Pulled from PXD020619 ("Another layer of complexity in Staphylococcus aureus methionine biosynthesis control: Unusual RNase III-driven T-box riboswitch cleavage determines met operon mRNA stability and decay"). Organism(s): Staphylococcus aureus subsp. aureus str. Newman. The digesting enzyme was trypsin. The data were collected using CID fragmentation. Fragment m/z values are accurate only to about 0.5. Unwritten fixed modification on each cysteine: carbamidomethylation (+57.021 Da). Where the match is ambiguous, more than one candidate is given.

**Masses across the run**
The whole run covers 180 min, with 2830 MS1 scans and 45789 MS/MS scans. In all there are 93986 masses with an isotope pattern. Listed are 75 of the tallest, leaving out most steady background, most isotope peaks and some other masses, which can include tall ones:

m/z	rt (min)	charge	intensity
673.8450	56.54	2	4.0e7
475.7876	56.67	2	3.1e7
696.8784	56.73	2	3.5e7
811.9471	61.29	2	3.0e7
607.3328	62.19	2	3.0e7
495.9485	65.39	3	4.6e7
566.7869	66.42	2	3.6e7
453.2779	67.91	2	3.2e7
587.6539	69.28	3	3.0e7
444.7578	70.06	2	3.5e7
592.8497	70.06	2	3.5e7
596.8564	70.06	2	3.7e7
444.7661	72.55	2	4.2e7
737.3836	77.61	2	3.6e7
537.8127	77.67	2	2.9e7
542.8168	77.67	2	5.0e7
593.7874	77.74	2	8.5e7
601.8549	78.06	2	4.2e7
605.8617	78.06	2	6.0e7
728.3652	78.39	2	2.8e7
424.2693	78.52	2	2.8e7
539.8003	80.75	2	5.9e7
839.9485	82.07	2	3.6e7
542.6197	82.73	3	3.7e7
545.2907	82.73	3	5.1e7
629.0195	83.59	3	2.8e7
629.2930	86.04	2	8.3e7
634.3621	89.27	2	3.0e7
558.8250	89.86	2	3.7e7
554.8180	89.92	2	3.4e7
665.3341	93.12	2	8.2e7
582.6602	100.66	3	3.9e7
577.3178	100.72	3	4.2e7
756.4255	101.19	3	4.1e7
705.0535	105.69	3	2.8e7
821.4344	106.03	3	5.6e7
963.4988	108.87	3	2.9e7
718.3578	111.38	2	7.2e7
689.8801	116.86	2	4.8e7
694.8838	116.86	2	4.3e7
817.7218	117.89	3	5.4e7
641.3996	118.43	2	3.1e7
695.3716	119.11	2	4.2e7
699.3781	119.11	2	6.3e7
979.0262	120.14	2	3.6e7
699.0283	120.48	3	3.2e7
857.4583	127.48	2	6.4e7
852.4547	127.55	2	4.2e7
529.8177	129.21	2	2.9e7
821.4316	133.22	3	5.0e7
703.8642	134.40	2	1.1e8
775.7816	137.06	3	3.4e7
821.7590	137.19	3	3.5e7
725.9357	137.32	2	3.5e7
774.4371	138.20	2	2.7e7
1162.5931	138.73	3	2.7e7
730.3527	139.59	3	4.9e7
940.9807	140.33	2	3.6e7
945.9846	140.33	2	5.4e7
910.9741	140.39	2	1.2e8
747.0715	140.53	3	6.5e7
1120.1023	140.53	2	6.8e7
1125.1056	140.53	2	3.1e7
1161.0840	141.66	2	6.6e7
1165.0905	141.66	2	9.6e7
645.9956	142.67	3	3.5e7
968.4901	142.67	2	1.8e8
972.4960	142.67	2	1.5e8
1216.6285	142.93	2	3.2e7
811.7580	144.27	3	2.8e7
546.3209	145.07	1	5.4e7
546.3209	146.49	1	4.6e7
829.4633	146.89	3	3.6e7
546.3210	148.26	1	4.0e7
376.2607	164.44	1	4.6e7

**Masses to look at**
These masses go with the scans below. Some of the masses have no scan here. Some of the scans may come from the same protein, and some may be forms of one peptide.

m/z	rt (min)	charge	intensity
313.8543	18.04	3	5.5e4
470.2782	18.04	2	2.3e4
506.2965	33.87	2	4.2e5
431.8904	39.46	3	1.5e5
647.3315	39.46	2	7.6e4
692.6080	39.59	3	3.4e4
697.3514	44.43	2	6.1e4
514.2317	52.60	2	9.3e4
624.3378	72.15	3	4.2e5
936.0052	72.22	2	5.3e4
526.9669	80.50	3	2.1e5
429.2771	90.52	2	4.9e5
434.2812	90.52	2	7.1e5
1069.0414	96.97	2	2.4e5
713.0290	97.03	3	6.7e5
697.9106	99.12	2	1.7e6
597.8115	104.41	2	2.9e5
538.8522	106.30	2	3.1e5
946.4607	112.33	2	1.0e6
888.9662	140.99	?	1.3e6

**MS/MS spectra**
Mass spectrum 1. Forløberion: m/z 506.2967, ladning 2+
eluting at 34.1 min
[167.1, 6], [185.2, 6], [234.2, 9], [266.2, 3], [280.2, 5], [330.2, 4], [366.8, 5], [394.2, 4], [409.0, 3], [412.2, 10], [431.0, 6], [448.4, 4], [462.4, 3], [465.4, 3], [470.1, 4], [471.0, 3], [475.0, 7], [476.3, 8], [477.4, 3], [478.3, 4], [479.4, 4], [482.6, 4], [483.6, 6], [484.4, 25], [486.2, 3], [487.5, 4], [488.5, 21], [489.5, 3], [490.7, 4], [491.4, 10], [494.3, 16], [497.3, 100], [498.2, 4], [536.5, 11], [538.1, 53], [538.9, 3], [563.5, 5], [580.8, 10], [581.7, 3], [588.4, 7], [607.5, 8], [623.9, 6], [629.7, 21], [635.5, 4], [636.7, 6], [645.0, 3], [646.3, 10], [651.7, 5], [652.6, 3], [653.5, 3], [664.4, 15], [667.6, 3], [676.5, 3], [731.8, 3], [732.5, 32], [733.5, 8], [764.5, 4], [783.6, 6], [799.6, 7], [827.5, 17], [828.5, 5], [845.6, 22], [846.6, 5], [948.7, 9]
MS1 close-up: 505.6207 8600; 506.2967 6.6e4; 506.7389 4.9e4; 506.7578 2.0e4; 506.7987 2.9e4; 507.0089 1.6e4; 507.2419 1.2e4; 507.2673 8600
Top candidate: R[Label:13C(6)15N(4)]LPVSTYR[Label:13C(6)15N(4)]
Assignment confidence: 99%
From: DNA gyrase subunit A (gyrA, P20831)
Fragment assignments: y1 = 185.2; b2 = 280.2; a4 = 448.4; b4 = 476.3; b4 13C = 477.4; p-H2O++ = 497.3; y4 = 536.5; b5 = 563.5; b6 = 664.4; y6 = 732.5; y6 13C = 733.5; b7 = 827.5; y7 = 845.6; y7 13C = 846.6

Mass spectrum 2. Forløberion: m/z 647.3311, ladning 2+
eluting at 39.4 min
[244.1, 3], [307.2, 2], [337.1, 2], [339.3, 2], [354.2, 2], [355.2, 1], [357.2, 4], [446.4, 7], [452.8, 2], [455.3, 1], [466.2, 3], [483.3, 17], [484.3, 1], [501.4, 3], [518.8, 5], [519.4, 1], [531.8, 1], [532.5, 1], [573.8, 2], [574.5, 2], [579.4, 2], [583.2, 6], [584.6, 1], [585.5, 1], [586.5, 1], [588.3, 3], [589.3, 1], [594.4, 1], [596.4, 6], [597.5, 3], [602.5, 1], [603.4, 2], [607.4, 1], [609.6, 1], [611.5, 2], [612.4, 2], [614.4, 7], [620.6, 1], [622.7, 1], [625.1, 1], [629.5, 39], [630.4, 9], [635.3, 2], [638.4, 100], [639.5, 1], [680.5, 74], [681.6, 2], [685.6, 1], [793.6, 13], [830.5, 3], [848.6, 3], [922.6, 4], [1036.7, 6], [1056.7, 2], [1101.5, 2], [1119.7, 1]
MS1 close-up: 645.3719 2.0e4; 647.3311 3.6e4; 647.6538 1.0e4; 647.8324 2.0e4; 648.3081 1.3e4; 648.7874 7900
Top candidate: EQNELPHGTIR
Assignment confidence: 99%
From: Probable succinyl-diaminopimelate desuccinylase (NWMN_1929, A0A0H3K9H0)
Fragment assignments: b3-H2O = 354.2; y4 = 446.4; b4-H2O = 483.3; b4 = 501.4; y10++ = 583.2; b5-H2O = 596.4; b5 = 614.4; p-H2O++ = 638.4; y6 = 680.5; y6 13C = 681.6; y7 = 793.6; b7-H2O = 830.5; b7 = 848.6; y8 = 922.6; y9 = 1036.7

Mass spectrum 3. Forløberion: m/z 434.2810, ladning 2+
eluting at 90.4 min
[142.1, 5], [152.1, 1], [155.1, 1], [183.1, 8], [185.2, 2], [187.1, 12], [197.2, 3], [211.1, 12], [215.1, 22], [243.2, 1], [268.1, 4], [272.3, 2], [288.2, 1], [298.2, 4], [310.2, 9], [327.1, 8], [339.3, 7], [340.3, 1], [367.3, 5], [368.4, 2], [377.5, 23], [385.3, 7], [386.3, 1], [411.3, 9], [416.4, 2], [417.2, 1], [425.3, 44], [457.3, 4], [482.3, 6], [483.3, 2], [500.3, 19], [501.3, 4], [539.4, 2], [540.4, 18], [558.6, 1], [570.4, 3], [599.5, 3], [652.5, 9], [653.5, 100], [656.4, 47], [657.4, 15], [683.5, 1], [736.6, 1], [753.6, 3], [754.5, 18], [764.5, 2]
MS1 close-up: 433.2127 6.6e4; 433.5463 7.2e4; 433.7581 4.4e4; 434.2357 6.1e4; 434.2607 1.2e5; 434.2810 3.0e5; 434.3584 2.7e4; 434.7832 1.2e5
Top candidate: ITLELLR[Label:13C(6)15N(4)]
Assignment confidence: 99%
From: DNA gyrase subunit A (gyrA, P20831)
Fragment assignments: y1 = 185.2; a2 = 187.1; b2-H2O = 197.2; b2 = 215.1; y2 = 298.2; b3-H2O = 310.2; y5++ = 327.1; y3 = 411.3; p-H2O++ = 425.3; b4 = 457.3; y4 = 540.4; b5 = 570.4; y5 = 653.5; b6 = 683.5; y6 = 754.5

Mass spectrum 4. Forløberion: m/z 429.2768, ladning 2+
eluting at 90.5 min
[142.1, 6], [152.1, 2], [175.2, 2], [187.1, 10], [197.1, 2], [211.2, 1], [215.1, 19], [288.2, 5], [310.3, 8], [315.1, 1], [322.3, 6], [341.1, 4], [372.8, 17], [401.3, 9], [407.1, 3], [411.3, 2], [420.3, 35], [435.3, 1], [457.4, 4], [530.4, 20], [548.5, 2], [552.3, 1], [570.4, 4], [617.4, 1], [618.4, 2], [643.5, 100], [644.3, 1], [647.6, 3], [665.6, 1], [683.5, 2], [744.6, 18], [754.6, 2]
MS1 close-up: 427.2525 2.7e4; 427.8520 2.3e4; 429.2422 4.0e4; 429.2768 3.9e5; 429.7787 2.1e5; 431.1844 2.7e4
Compared with scan 3, this peptide measures about 10.01 Da lighter. The peaks in common include scan 3's b2, b4, b5 and b6. Shifted by that mass: that scan's y1 to 175.2, y2 to 288.2, y3 to 401.3, y4 to 530.4, y5 to 643.5.
Top candidate: ITLELLR
Assignment confidence: 99%
From: DNA gyrase subunit A (gyrA, P20831)
Fragment assignments: y1 = 175.2; a2 = 187.1; b2-H2O = 197.1; b2 = 215.1; y2 = 288.2; b3-H2O = 310.3; y5++ = 322.3; y6++ = 372.8; y3 = 401.3; p-H2O++ = 420.3; b4 = 457.4; y4 = 530.4; b5 = 570.4; y5 = 643.5; y5 13C = 644.3; b6 = 683.5; y6 = 744.6

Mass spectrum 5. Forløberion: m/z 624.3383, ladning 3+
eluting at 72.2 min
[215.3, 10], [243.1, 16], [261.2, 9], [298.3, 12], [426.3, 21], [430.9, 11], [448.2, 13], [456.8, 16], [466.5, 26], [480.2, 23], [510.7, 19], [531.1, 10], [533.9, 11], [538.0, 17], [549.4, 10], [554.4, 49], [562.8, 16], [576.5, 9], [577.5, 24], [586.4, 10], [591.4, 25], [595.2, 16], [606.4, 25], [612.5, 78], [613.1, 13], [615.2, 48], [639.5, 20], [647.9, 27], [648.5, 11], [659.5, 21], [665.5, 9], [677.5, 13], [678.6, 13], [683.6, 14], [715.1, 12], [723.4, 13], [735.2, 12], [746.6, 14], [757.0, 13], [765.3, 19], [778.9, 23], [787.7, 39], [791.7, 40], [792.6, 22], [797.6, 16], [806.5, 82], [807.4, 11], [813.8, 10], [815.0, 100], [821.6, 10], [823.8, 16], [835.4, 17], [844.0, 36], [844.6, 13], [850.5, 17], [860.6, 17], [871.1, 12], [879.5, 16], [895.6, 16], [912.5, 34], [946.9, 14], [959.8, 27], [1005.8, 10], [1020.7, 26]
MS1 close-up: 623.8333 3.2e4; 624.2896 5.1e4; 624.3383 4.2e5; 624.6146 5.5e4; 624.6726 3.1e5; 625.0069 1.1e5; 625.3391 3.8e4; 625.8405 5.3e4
Top candidate: LEVK[Label:13C(6)15N(2)]VPEGVDNEQQIR[Label:13C(6)15N(4)]
Assignment confidence: 99%
From: Chaperone protein DnaJ (dnaJ, A6QHC2)
Fragment assignments: a2 = 215.3; b2 = 243.1; y2 = 298.3; y3 = 426.3; b8++ = 430.9; y7++ = 456.8; b10++ = 538.0; y4 = 554.4; b5 = 577.5; b11++ = 595.2; y11++ = 647.9; b12++ = 659.5; y5-H2O = 665.5; y5 = 683.6; b13++ = 723.4; b14++ = 787.7; y6 = 797.6; y14++ = 815.0; b15++ = 844.0; b8 = 860.6; y15++ = 879.5; y7 = 912.5

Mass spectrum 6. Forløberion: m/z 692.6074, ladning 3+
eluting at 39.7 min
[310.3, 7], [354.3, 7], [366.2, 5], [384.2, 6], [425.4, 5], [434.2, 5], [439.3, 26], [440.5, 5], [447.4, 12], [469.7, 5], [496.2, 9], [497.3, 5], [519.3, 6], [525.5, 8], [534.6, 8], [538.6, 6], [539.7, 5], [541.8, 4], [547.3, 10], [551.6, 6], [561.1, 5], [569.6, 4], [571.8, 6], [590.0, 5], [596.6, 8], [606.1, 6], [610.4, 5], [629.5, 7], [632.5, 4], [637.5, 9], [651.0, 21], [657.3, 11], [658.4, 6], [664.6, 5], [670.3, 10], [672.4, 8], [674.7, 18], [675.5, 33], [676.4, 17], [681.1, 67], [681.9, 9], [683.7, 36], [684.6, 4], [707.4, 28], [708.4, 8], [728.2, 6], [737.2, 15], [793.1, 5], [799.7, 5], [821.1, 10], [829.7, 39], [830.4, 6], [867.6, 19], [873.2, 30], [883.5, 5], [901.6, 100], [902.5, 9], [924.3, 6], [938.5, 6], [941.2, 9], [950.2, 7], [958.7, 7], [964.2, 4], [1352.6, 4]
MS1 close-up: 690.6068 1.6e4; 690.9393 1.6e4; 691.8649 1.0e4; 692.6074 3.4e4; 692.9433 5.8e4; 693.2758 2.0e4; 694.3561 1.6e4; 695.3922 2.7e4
Top candidate: CNGSGQEFEEACPTCHGK[Label:13C(6)15N(2)]
Assignment confidence: 99%
From: Chaperone protein DnaJ (dnaJ, A6QHC2)
Fragment assignments: y6++ = 354.3; y7++ = 434.2; y8++ = 469.7; b9-H2O++ = 496.2; y9++ or y13+++ = 534.6; y5 = 610.4; y11++ = 672.4; y6 = 707.4; y6 13C = 708.4; y12++ = 737.2; y14++ = 829.7; y7 = 867.6; y15++ = 873.2; y16++ = 901.6; y8 = 938.5; y17++ = 958.7

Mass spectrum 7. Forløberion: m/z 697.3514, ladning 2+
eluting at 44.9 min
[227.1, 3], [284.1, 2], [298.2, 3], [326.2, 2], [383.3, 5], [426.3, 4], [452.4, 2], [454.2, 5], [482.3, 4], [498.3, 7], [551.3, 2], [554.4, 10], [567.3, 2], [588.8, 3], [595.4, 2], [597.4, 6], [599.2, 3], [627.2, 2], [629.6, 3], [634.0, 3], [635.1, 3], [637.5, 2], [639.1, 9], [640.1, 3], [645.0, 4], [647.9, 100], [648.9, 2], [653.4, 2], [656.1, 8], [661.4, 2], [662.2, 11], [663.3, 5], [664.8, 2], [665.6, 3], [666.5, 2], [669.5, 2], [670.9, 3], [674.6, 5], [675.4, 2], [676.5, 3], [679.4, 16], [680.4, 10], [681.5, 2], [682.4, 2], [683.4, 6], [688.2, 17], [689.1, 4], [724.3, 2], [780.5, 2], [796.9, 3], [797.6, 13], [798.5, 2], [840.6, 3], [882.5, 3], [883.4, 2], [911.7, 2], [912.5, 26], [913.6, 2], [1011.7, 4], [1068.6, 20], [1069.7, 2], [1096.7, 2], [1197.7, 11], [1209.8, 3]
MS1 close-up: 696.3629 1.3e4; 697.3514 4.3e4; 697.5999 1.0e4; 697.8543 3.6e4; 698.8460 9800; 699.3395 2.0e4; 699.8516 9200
Relative to scan 5, this peptide measures about 477.30 Da lighter. Shared peaks include that scan's y3, y4, y5, y6, y7 and y11++. Shifted by that mass: that scan's b8 to 383.3 (b4 here).
Top candidate: VPEGVDNEQQIR[Label:13C(6)15N(4)]
Assignment confidence: 99%
From: Chaperone protein DnaJ (dnaJ, A6QHC2)
Fragment assignments: b4 = 383.3; y3 = 426.3; b5 = 482.3; y4 = 554.4; b6 = 597.4; y11-H2O++ = 639.1; y11++ = 647.9; y5 = 683.4; p-H2O++ = 688.2; y6 = 797.6; y6 13C = 798.5; b8 = 840.6; y7 = 912.5; y7 13C = 913.6; y8 = 1011.7; y9 = 1068.6; y9 13C = 1069.7; y10 = 1197.7; b11 = 1209.8

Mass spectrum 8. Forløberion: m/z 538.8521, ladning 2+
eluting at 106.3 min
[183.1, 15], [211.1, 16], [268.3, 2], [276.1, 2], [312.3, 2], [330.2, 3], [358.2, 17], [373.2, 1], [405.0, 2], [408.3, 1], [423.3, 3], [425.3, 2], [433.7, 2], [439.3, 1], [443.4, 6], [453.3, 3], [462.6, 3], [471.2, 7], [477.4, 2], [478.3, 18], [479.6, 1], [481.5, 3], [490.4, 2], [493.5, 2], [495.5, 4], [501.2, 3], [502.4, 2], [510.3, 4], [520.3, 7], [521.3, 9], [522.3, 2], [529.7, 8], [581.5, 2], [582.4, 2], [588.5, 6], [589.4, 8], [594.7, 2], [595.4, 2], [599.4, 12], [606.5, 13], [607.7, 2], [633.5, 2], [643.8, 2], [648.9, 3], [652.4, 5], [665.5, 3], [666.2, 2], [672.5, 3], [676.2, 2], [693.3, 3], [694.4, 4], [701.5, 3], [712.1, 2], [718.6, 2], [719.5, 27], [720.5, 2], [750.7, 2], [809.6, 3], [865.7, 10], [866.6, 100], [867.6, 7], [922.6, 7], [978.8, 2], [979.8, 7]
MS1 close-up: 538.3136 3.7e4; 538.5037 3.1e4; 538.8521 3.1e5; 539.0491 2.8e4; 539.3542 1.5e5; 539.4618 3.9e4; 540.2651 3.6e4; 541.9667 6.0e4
Top candidate: PLFLQPILK[Label:13C(6)15N(2)]
Assignment confidence: 99%
From: Mannose-6-phosphate isomerase (manA1, A0A0H3K9U0)
Fragment assignments: a2 = 183.1; b2 = 211.1; a3 = 330.2; b3 = 358.2; a4 = 443.4; b4-H2O = 453.3; b4 = 471.2; y4 = 478.3; y5-H2O = 588.5; y5-NH3 = 589.4; b5 = 599.4; y5 = 606.5; y6-H2O = 701.5; y6 = 719.5; y6 13C = 720.5; b7 = 809.6; y7 = 866.6; y7 13C = 867.6; b8 = 922.6; y8 = 979.8

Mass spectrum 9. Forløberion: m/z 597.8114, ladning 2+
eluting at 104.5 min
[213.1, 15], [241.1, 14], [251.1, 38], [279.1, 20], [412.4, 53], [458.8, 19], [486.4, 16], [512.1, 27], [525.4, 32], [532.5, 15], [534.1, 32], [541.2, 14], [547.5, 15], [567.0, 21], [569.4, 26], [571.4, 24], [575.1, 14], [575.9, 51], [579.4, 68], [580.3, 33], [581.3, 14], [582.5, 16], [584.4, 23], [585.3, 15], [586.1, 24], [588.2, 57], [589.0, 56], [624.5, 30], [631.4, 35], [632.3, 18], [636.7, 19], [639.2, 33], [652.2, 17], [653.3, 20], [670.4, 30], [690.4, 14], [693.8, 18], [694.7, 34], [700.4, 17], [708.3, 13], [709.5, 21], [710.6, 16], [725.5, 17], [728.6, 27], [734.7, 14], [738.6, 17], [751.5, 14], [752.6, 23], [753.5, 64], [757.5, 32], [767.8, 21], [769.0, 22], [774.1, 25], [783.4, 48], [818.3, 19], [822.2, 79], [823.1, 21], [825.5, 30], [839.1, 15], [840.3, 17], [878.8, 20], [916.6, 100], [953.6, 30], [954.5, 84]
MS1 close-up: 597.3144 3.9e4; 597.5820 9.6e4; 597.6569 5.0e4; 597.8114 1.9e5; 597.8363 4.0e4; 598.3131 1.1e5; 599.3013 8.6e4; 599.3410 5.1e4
Top candidate: DYYEVLGISK[Label:13C(6)15N(2)]
Assignment confidence: 99%
From: Chaperone protein DnaJ (dnaJ, A6QHC2)
Fragment assignments: a2 = 251.1; b2 = 279.1; y4 = 412.4; y8++ = 458.8; y5 = 525.4; b4 = 571.4; p-H2O++ = 589.0; y6 = 624.5; b5 = 670.4; y7 = 753.5; b6 = 783.4; b7 = 840.3; y8 = 916.6; b8 = 953.6

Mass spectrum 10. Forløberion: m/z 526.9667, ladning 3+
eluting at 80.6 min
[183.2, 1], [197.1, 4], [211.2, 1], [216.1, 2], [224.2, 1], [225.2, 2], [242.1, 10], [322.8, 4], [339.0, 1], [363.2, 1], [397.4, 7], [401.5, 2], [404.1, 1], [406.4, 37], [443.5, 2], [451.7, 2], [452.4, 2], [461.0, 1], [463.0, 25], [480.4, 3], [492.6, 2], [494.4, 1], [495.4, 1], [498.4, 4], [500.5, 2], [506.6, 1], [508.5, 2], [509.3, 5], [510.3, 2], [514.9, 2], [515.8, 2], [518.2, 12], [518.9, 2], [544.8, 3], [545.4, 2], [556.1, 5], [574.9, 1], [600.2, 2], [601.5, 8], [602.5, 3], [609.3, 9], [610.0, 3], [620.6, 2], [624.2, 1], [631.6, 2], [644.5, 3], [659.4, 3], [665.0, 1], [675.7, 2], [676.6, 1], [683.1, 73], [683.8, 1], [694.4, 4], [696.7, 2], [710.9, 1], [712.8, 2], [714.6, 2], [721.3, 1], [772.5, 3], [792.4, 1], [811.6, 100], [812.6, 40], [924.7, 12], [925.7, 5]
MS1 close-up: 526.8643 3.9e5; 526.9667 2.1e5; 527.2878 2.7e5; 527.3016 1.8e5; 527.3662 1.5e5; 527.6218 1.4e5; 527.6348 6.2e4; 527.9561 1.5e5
Top candidate: K[Label:13C(6)15N(2)]DANASVILNNLYK[Label:13C(6)15N(2)]
Assignment confidence: 70%
Next best: another sequence or form [30%]
From: DNA gyrase subunit A (gyrA, P20831), if the peptide is right
Fragment assignments: b5 = 508.5; b10++ = 518.2; y4 = 545.4; b12++ = 631.6; y5 = 659.4; b7 = 694.4; y6 = 772.5

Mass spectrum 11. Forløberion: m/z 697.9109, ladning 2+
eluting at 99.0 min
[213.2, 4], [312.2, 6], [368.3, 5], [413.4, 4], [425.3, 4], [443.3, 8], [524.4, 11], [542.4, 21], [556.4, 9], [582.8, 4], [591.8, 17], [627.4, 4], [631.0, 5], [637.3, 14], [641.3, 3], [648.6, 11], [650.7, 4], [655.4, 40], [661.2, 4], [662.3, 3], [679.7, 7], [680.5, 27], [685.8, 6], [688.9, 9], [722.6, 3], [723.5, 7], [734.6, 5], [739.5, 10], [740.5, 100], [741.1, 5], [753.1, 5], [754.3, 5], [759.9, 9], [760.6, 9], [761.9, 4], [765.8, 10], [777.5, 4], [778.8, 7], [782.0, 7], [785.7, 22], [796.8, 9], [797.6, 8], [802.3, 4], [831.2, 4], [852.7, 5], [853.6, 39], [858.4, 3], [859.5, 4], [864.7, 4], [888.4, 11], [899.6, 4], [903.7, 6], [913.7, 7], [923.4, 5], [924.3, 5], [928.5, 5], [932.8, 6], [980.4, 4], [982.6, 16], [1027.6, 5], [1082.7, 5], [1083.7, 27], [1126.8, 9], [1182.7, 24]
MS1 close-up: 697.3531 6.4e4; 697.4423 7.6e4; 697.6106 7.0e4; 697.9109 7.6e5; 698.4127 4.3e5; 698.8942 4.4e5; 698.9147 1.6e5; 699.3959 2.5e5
Top candidate: IVVTEIPFQVNK[Label:13C(6)15N(2)]
Assignment confidence: 99%
From: DNA gyrase subunit A (gyrA, P20831)
Fragment assignments: b2 = 213.2; b3 = 312.2; y3 = 368.3; b4 = 413.4; b5-H2O = 524.4; b5 = 542.4; y10++ = 591.8; a6 = 627.4; b6 = 655.4; p-H2O++ = 688.9; y6-NH3 = 723.5; b7-H2O = 734.6; y6 = 740.5; y7 = 853.6; b8 = 899.6; y8 = 982.6; b9 = 1027.6; y9 = 1083.7; b10 = 1126.8; y10 = 1182.7

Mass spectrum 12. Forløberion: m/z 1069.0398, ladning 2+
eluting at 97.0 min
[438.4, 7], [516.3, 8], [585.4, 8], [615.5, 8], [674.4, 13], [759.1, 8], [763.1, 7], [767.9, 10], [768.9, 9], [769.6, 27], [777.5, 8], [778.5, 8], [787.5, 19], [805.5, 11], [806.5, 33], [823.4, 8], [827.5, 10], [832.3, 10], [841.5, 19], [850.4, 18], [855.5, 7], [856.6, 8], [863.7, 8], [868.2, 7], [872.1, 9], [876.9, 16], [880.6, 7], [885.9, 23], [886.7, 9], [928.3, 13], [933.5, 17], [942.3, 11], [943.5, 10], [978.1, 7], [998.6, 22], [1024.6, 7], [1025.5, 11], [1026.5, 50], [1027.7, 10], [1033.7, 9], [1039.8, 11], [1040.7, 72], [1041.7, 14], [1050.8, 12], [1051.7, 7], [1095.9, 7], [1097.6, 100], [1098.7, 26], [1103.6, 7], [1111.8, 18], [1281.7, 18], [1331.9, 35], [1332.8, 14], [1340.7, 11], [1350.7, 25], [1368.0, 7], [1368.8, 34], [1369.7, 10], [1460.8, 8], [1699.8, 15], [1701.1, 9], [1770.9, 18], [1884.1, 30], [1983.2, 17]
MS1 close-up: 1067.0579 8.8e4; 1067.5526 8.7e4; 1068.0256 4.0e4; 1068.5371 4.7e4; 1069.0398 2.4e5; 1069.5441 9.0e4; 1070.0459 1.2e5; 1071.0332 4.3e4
Top candidate: AR[Label:13C(6)15N(4)]EYFEGYAPSSPSFALVK[Label:13C(6)15N(2)]
Assignment confidence: 99%
From: Bacilliredoxin SAV1514 (SAV1514, Q99TX9)
Fragment assignments: y4 = 438.4; y5 = 585.4; y7 = 769.6; b6 = 806.5; y8 = 856.6; b7 = 863.7; a8 = 998.6; y18-H2O++ = 1024.6; b8 = 1026.5; b8 13C = 1027.7; y18++ = 1033.7; y10 = 1040.7; y10 13C = 1041.7; b9 = 1097.6; b9 13C = 1098.7; y11 = 1111.8; b11 = 1281.7; y13 = 1331.9; y13 13C = 1332.8; a12 = 1340.7; b12-H2O = 1350.7; b12 = 1368.8; b12 13C = 1369.7; y14 = 1460.8; b15 = 1699.8; b16 or y16 = 1770.9; b17 = 1884.1; b18 = 1983.2

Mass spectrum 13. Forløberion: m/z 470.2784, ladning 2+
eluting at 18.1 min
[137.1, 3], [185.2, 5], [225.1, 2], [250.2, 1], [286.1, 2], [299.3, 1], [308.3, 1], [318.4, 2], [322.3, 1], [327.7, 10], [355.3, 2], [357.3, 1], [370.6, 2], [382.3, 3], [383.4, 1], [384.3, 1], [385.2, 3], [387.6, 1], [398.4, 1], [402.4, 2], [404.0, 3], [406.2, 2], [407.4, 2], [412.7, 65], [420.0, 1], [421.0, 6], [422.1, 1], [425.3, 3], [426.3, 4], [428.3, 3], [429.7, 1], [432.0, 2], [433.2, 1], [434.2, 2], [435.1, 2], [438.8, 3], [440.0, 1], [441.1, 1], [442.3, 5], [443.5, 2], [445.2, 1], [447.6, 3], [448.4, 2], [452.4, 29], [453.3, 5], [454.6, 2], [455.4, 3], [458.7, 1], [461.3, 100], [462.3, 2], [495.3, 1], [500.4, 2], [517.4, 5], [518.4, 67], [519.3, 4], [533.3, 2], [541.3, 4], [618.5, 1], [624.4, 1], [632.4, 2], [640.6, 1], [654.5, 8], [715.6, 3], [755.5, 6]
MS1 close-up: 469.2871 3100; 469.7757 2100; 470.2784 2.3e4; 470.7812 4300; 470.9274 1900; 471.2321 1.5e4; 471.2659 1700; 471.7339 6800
Top candidate: DGLK[Label:13C(6)15N(2)]PVHR[Label:13C(6)15N(4)]
Assignment confidence: 99%
From: DNA gyrase subunit A (gyrA, P20831)
Fragment assignments: y1 = 185.2; b3 = 286.1; y5++ = 327.7; y7++ = 412.7; p-H2O++ = 461.3; y4 = 518.4; b5 = 519.3; y5 = 654.5; b7 = 755.5

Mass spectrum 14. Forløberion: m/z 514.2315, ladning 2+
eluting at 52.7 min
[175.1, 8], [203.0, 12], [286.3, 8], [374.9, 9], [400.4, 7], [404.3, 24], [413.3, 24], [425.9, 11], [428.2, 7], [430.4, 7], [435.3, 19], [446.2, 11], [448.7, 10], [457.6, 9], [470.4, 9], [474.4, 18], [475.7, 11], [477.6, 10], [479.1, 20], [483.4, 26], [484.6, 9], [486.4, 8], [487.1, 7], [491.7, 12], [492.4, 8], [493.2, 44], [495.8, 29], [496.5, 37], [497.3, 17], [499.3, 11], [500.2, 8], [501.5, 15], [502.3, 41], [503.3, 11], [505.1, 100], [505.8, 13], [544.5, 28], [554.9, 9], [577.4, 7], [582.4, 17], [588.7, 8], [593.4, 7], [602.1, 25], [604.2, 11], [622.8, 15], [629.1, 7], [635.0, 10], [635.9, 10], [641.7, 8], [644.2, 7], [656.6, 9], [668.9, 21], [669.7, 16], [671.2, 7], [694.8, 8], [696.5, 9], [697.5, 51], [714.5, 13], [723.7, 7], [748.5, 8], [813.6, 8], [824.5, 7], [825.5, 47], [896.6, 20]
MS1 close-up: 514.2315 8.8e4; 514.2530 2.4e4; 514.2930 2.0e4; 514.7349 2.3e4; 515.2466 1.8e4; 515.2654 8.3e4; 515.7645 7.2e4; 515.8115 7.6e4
Top candidate: MAQDFSYR[Label:13C(6)15N(4)]
Assignment confidence: 99%
From: DNA gyrase subunit A (gyrA, P20831)
Fragment assignments: a2 = 175.1; y6++ = 413.3; b4-H2O = 428.2; y3 = 435.3; b4 = 446.2; p-H2O++ = 505.1; y4 = 582.4; b5 = 593.4; y5 = 697.5; y6 = 825.5; y7 = 896.6

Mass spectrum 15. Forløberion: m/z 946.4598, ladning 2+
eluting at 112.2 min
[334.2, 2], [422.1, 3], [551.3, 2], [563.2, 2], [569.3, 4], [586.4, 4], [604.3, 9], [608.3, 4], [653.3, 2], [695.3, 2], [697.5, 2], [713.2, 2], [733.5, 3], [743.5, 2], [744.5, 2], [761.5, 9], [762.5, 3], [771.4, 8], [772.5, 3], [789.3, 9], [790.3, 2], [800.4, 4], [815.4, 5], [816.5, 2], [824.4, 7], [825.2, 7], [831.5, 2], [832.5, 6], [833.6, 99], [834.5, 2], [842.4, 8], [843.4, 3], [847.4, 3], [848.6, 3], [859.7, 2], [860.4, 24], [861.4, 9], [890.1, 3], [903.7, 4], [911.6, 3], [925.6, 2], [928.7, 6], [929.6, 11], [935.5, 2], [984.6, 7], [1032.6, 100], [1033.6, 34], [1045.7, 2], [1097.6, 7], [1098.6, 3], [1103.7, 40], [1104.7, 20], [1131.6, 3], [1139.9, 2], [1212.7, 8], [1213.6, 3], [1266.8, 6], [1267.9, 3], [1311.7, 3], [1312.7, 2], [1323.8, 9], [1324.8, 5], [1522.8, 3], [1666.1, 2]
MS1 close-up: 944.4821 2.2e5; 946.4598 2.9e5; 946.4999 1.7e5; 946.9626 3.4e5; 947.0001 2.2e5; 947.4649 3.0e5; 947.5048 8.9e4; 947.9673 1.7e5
Top candidate: EYFEGYAPSSPSFALVK
Assignment confidence: 99%
From: Bacilliredoxin SAV1514 (SAV1514, Q99TX9)
Fragment assignments: b3-H2O = 422.1; b4-H2O = 551.3; b4 = 569.3; b5-H2O = 608.3; y7-H2O = 743.5; y7-NH3 = 744.5; y7 = 761.5; y7 13C = 762.5; b6-H2O = 771.4; b6-H2O 13C = 772.5; b6 = 789.3; b6 13C = 790.3; y15++ = 800.4; y8-NH3 = 831.5; a7 = 832.5; b7-H2O = 842.4; b7 = 860.4; b7 13C = 861.4; y9 = 935.5; y10 = 1032.6; y10 13C = 1033.6; y11 = 1103.7; y11 13C = 1104.7; b10 = 1131.6; y12 = 1266.8; y12 13C = 1267.9; y13 = 1323.8; y13 13C = 1324.8

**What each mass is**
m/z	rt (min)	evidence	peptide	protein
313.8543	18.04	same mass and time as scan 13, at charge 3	DGLK[Label:13C(6)15N(2)]PVHR[Label:13C(6)15N(4)]	gyrA
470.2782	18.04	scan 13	DGLK[Label:13C(6)15N(2)]PVHR[Label:13C(6)15N(4)]	gyrA
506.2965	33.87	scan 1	R[Label:13C(6)15N(4)]LPVSTYR[Label:13C(6)15N(4)]	gyrA
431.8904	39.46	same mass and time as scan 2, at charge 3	EQNELPHGTIR	Probable succinyl-diaminopimelate desuccinylase (A0A0H3K9H0)
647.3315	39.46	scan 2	EQNELPHGTIR	Probable succinyl-diaminopimelate desuccinylase (A0A0H3K9H0)
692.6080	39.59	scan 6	CNGSGQEFEEACPTCHGK[Label:13C(6)15N(2)]	dnaJ
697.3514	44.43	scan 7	VPEGVDNEQQIR[Label:13C(6)15N(4)]	dnaJ
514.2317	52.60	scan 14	MAQDFSYR[Label:13C(6)15N(4)]	gyrA
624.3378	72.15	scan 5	LEVK[Label:13C(6)15N(2)]VPEGVDNEQQIR[Label:13C(6)15N(4)]	dnaJ
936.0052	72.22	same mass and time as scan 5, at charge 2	LEVK[Label:13C(6)15N(2)]VPEGVDNEQQIR[Label:13C(6)15N(4)]	dnaJ
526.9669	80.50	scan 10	K[Label:13C(6)15N(2)]DANASVILNNLYK[Label:13C(6)15N(2)] (uncertain)	gyrA, if the peptide is right
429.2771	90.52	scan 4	ITLELLR	gyrA
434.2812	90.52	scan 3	ITLELLR[Label:13C(6)15N(4)]	gyrA
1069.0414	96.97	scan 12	AR[Label:13C(6)15N(4)]EYFEGYAPSSPSFALVK[Label:13C(6)15N(2)]	SAV1514
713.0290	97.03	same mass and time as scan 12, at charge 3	AR[Label:13C(6)15N(4)]EYFEGYAPSSPSFALVK[Label:13C(6)15N(2)]	SAV1514
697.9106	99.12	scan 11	IVVTEIPFQVNK[Label:13C(6)15N(2)]	gyrA
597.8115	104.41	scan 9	DYYEVLGISK[Label:13C(6)15N(2)]	dnaJ
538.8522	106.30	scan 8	PLFLQPILK[Label:13C(6)15N(2)]	manA1
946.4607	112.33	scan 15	EYFEGYAPSSPSFALVK	SAV1514
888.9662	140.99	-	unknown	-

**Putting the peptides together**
- Scans 1, 3, 4, 11, 13 and 14: 5 peptides of DNA gyrase subunit A (gyrA, P20831). These scans cover residues 40-47, 93-100, 131-137, 259-270 and 519-526 of its 889 residues. Scan 10 may belong here too.
- Scans 5, 6, 7 and 9: 4 peptides of Chaperone protein DnaJ (dnaJ, A6QHC2). These scans cover residues 5-14, 195-212 and 221-236 of its 379 residues.
- Scans 12 and 15: 2 peptides of Bacilliredoxin SAV1514 (SAV1514, Q99TX9). These scans cover residues 91-109 of its 145 residues.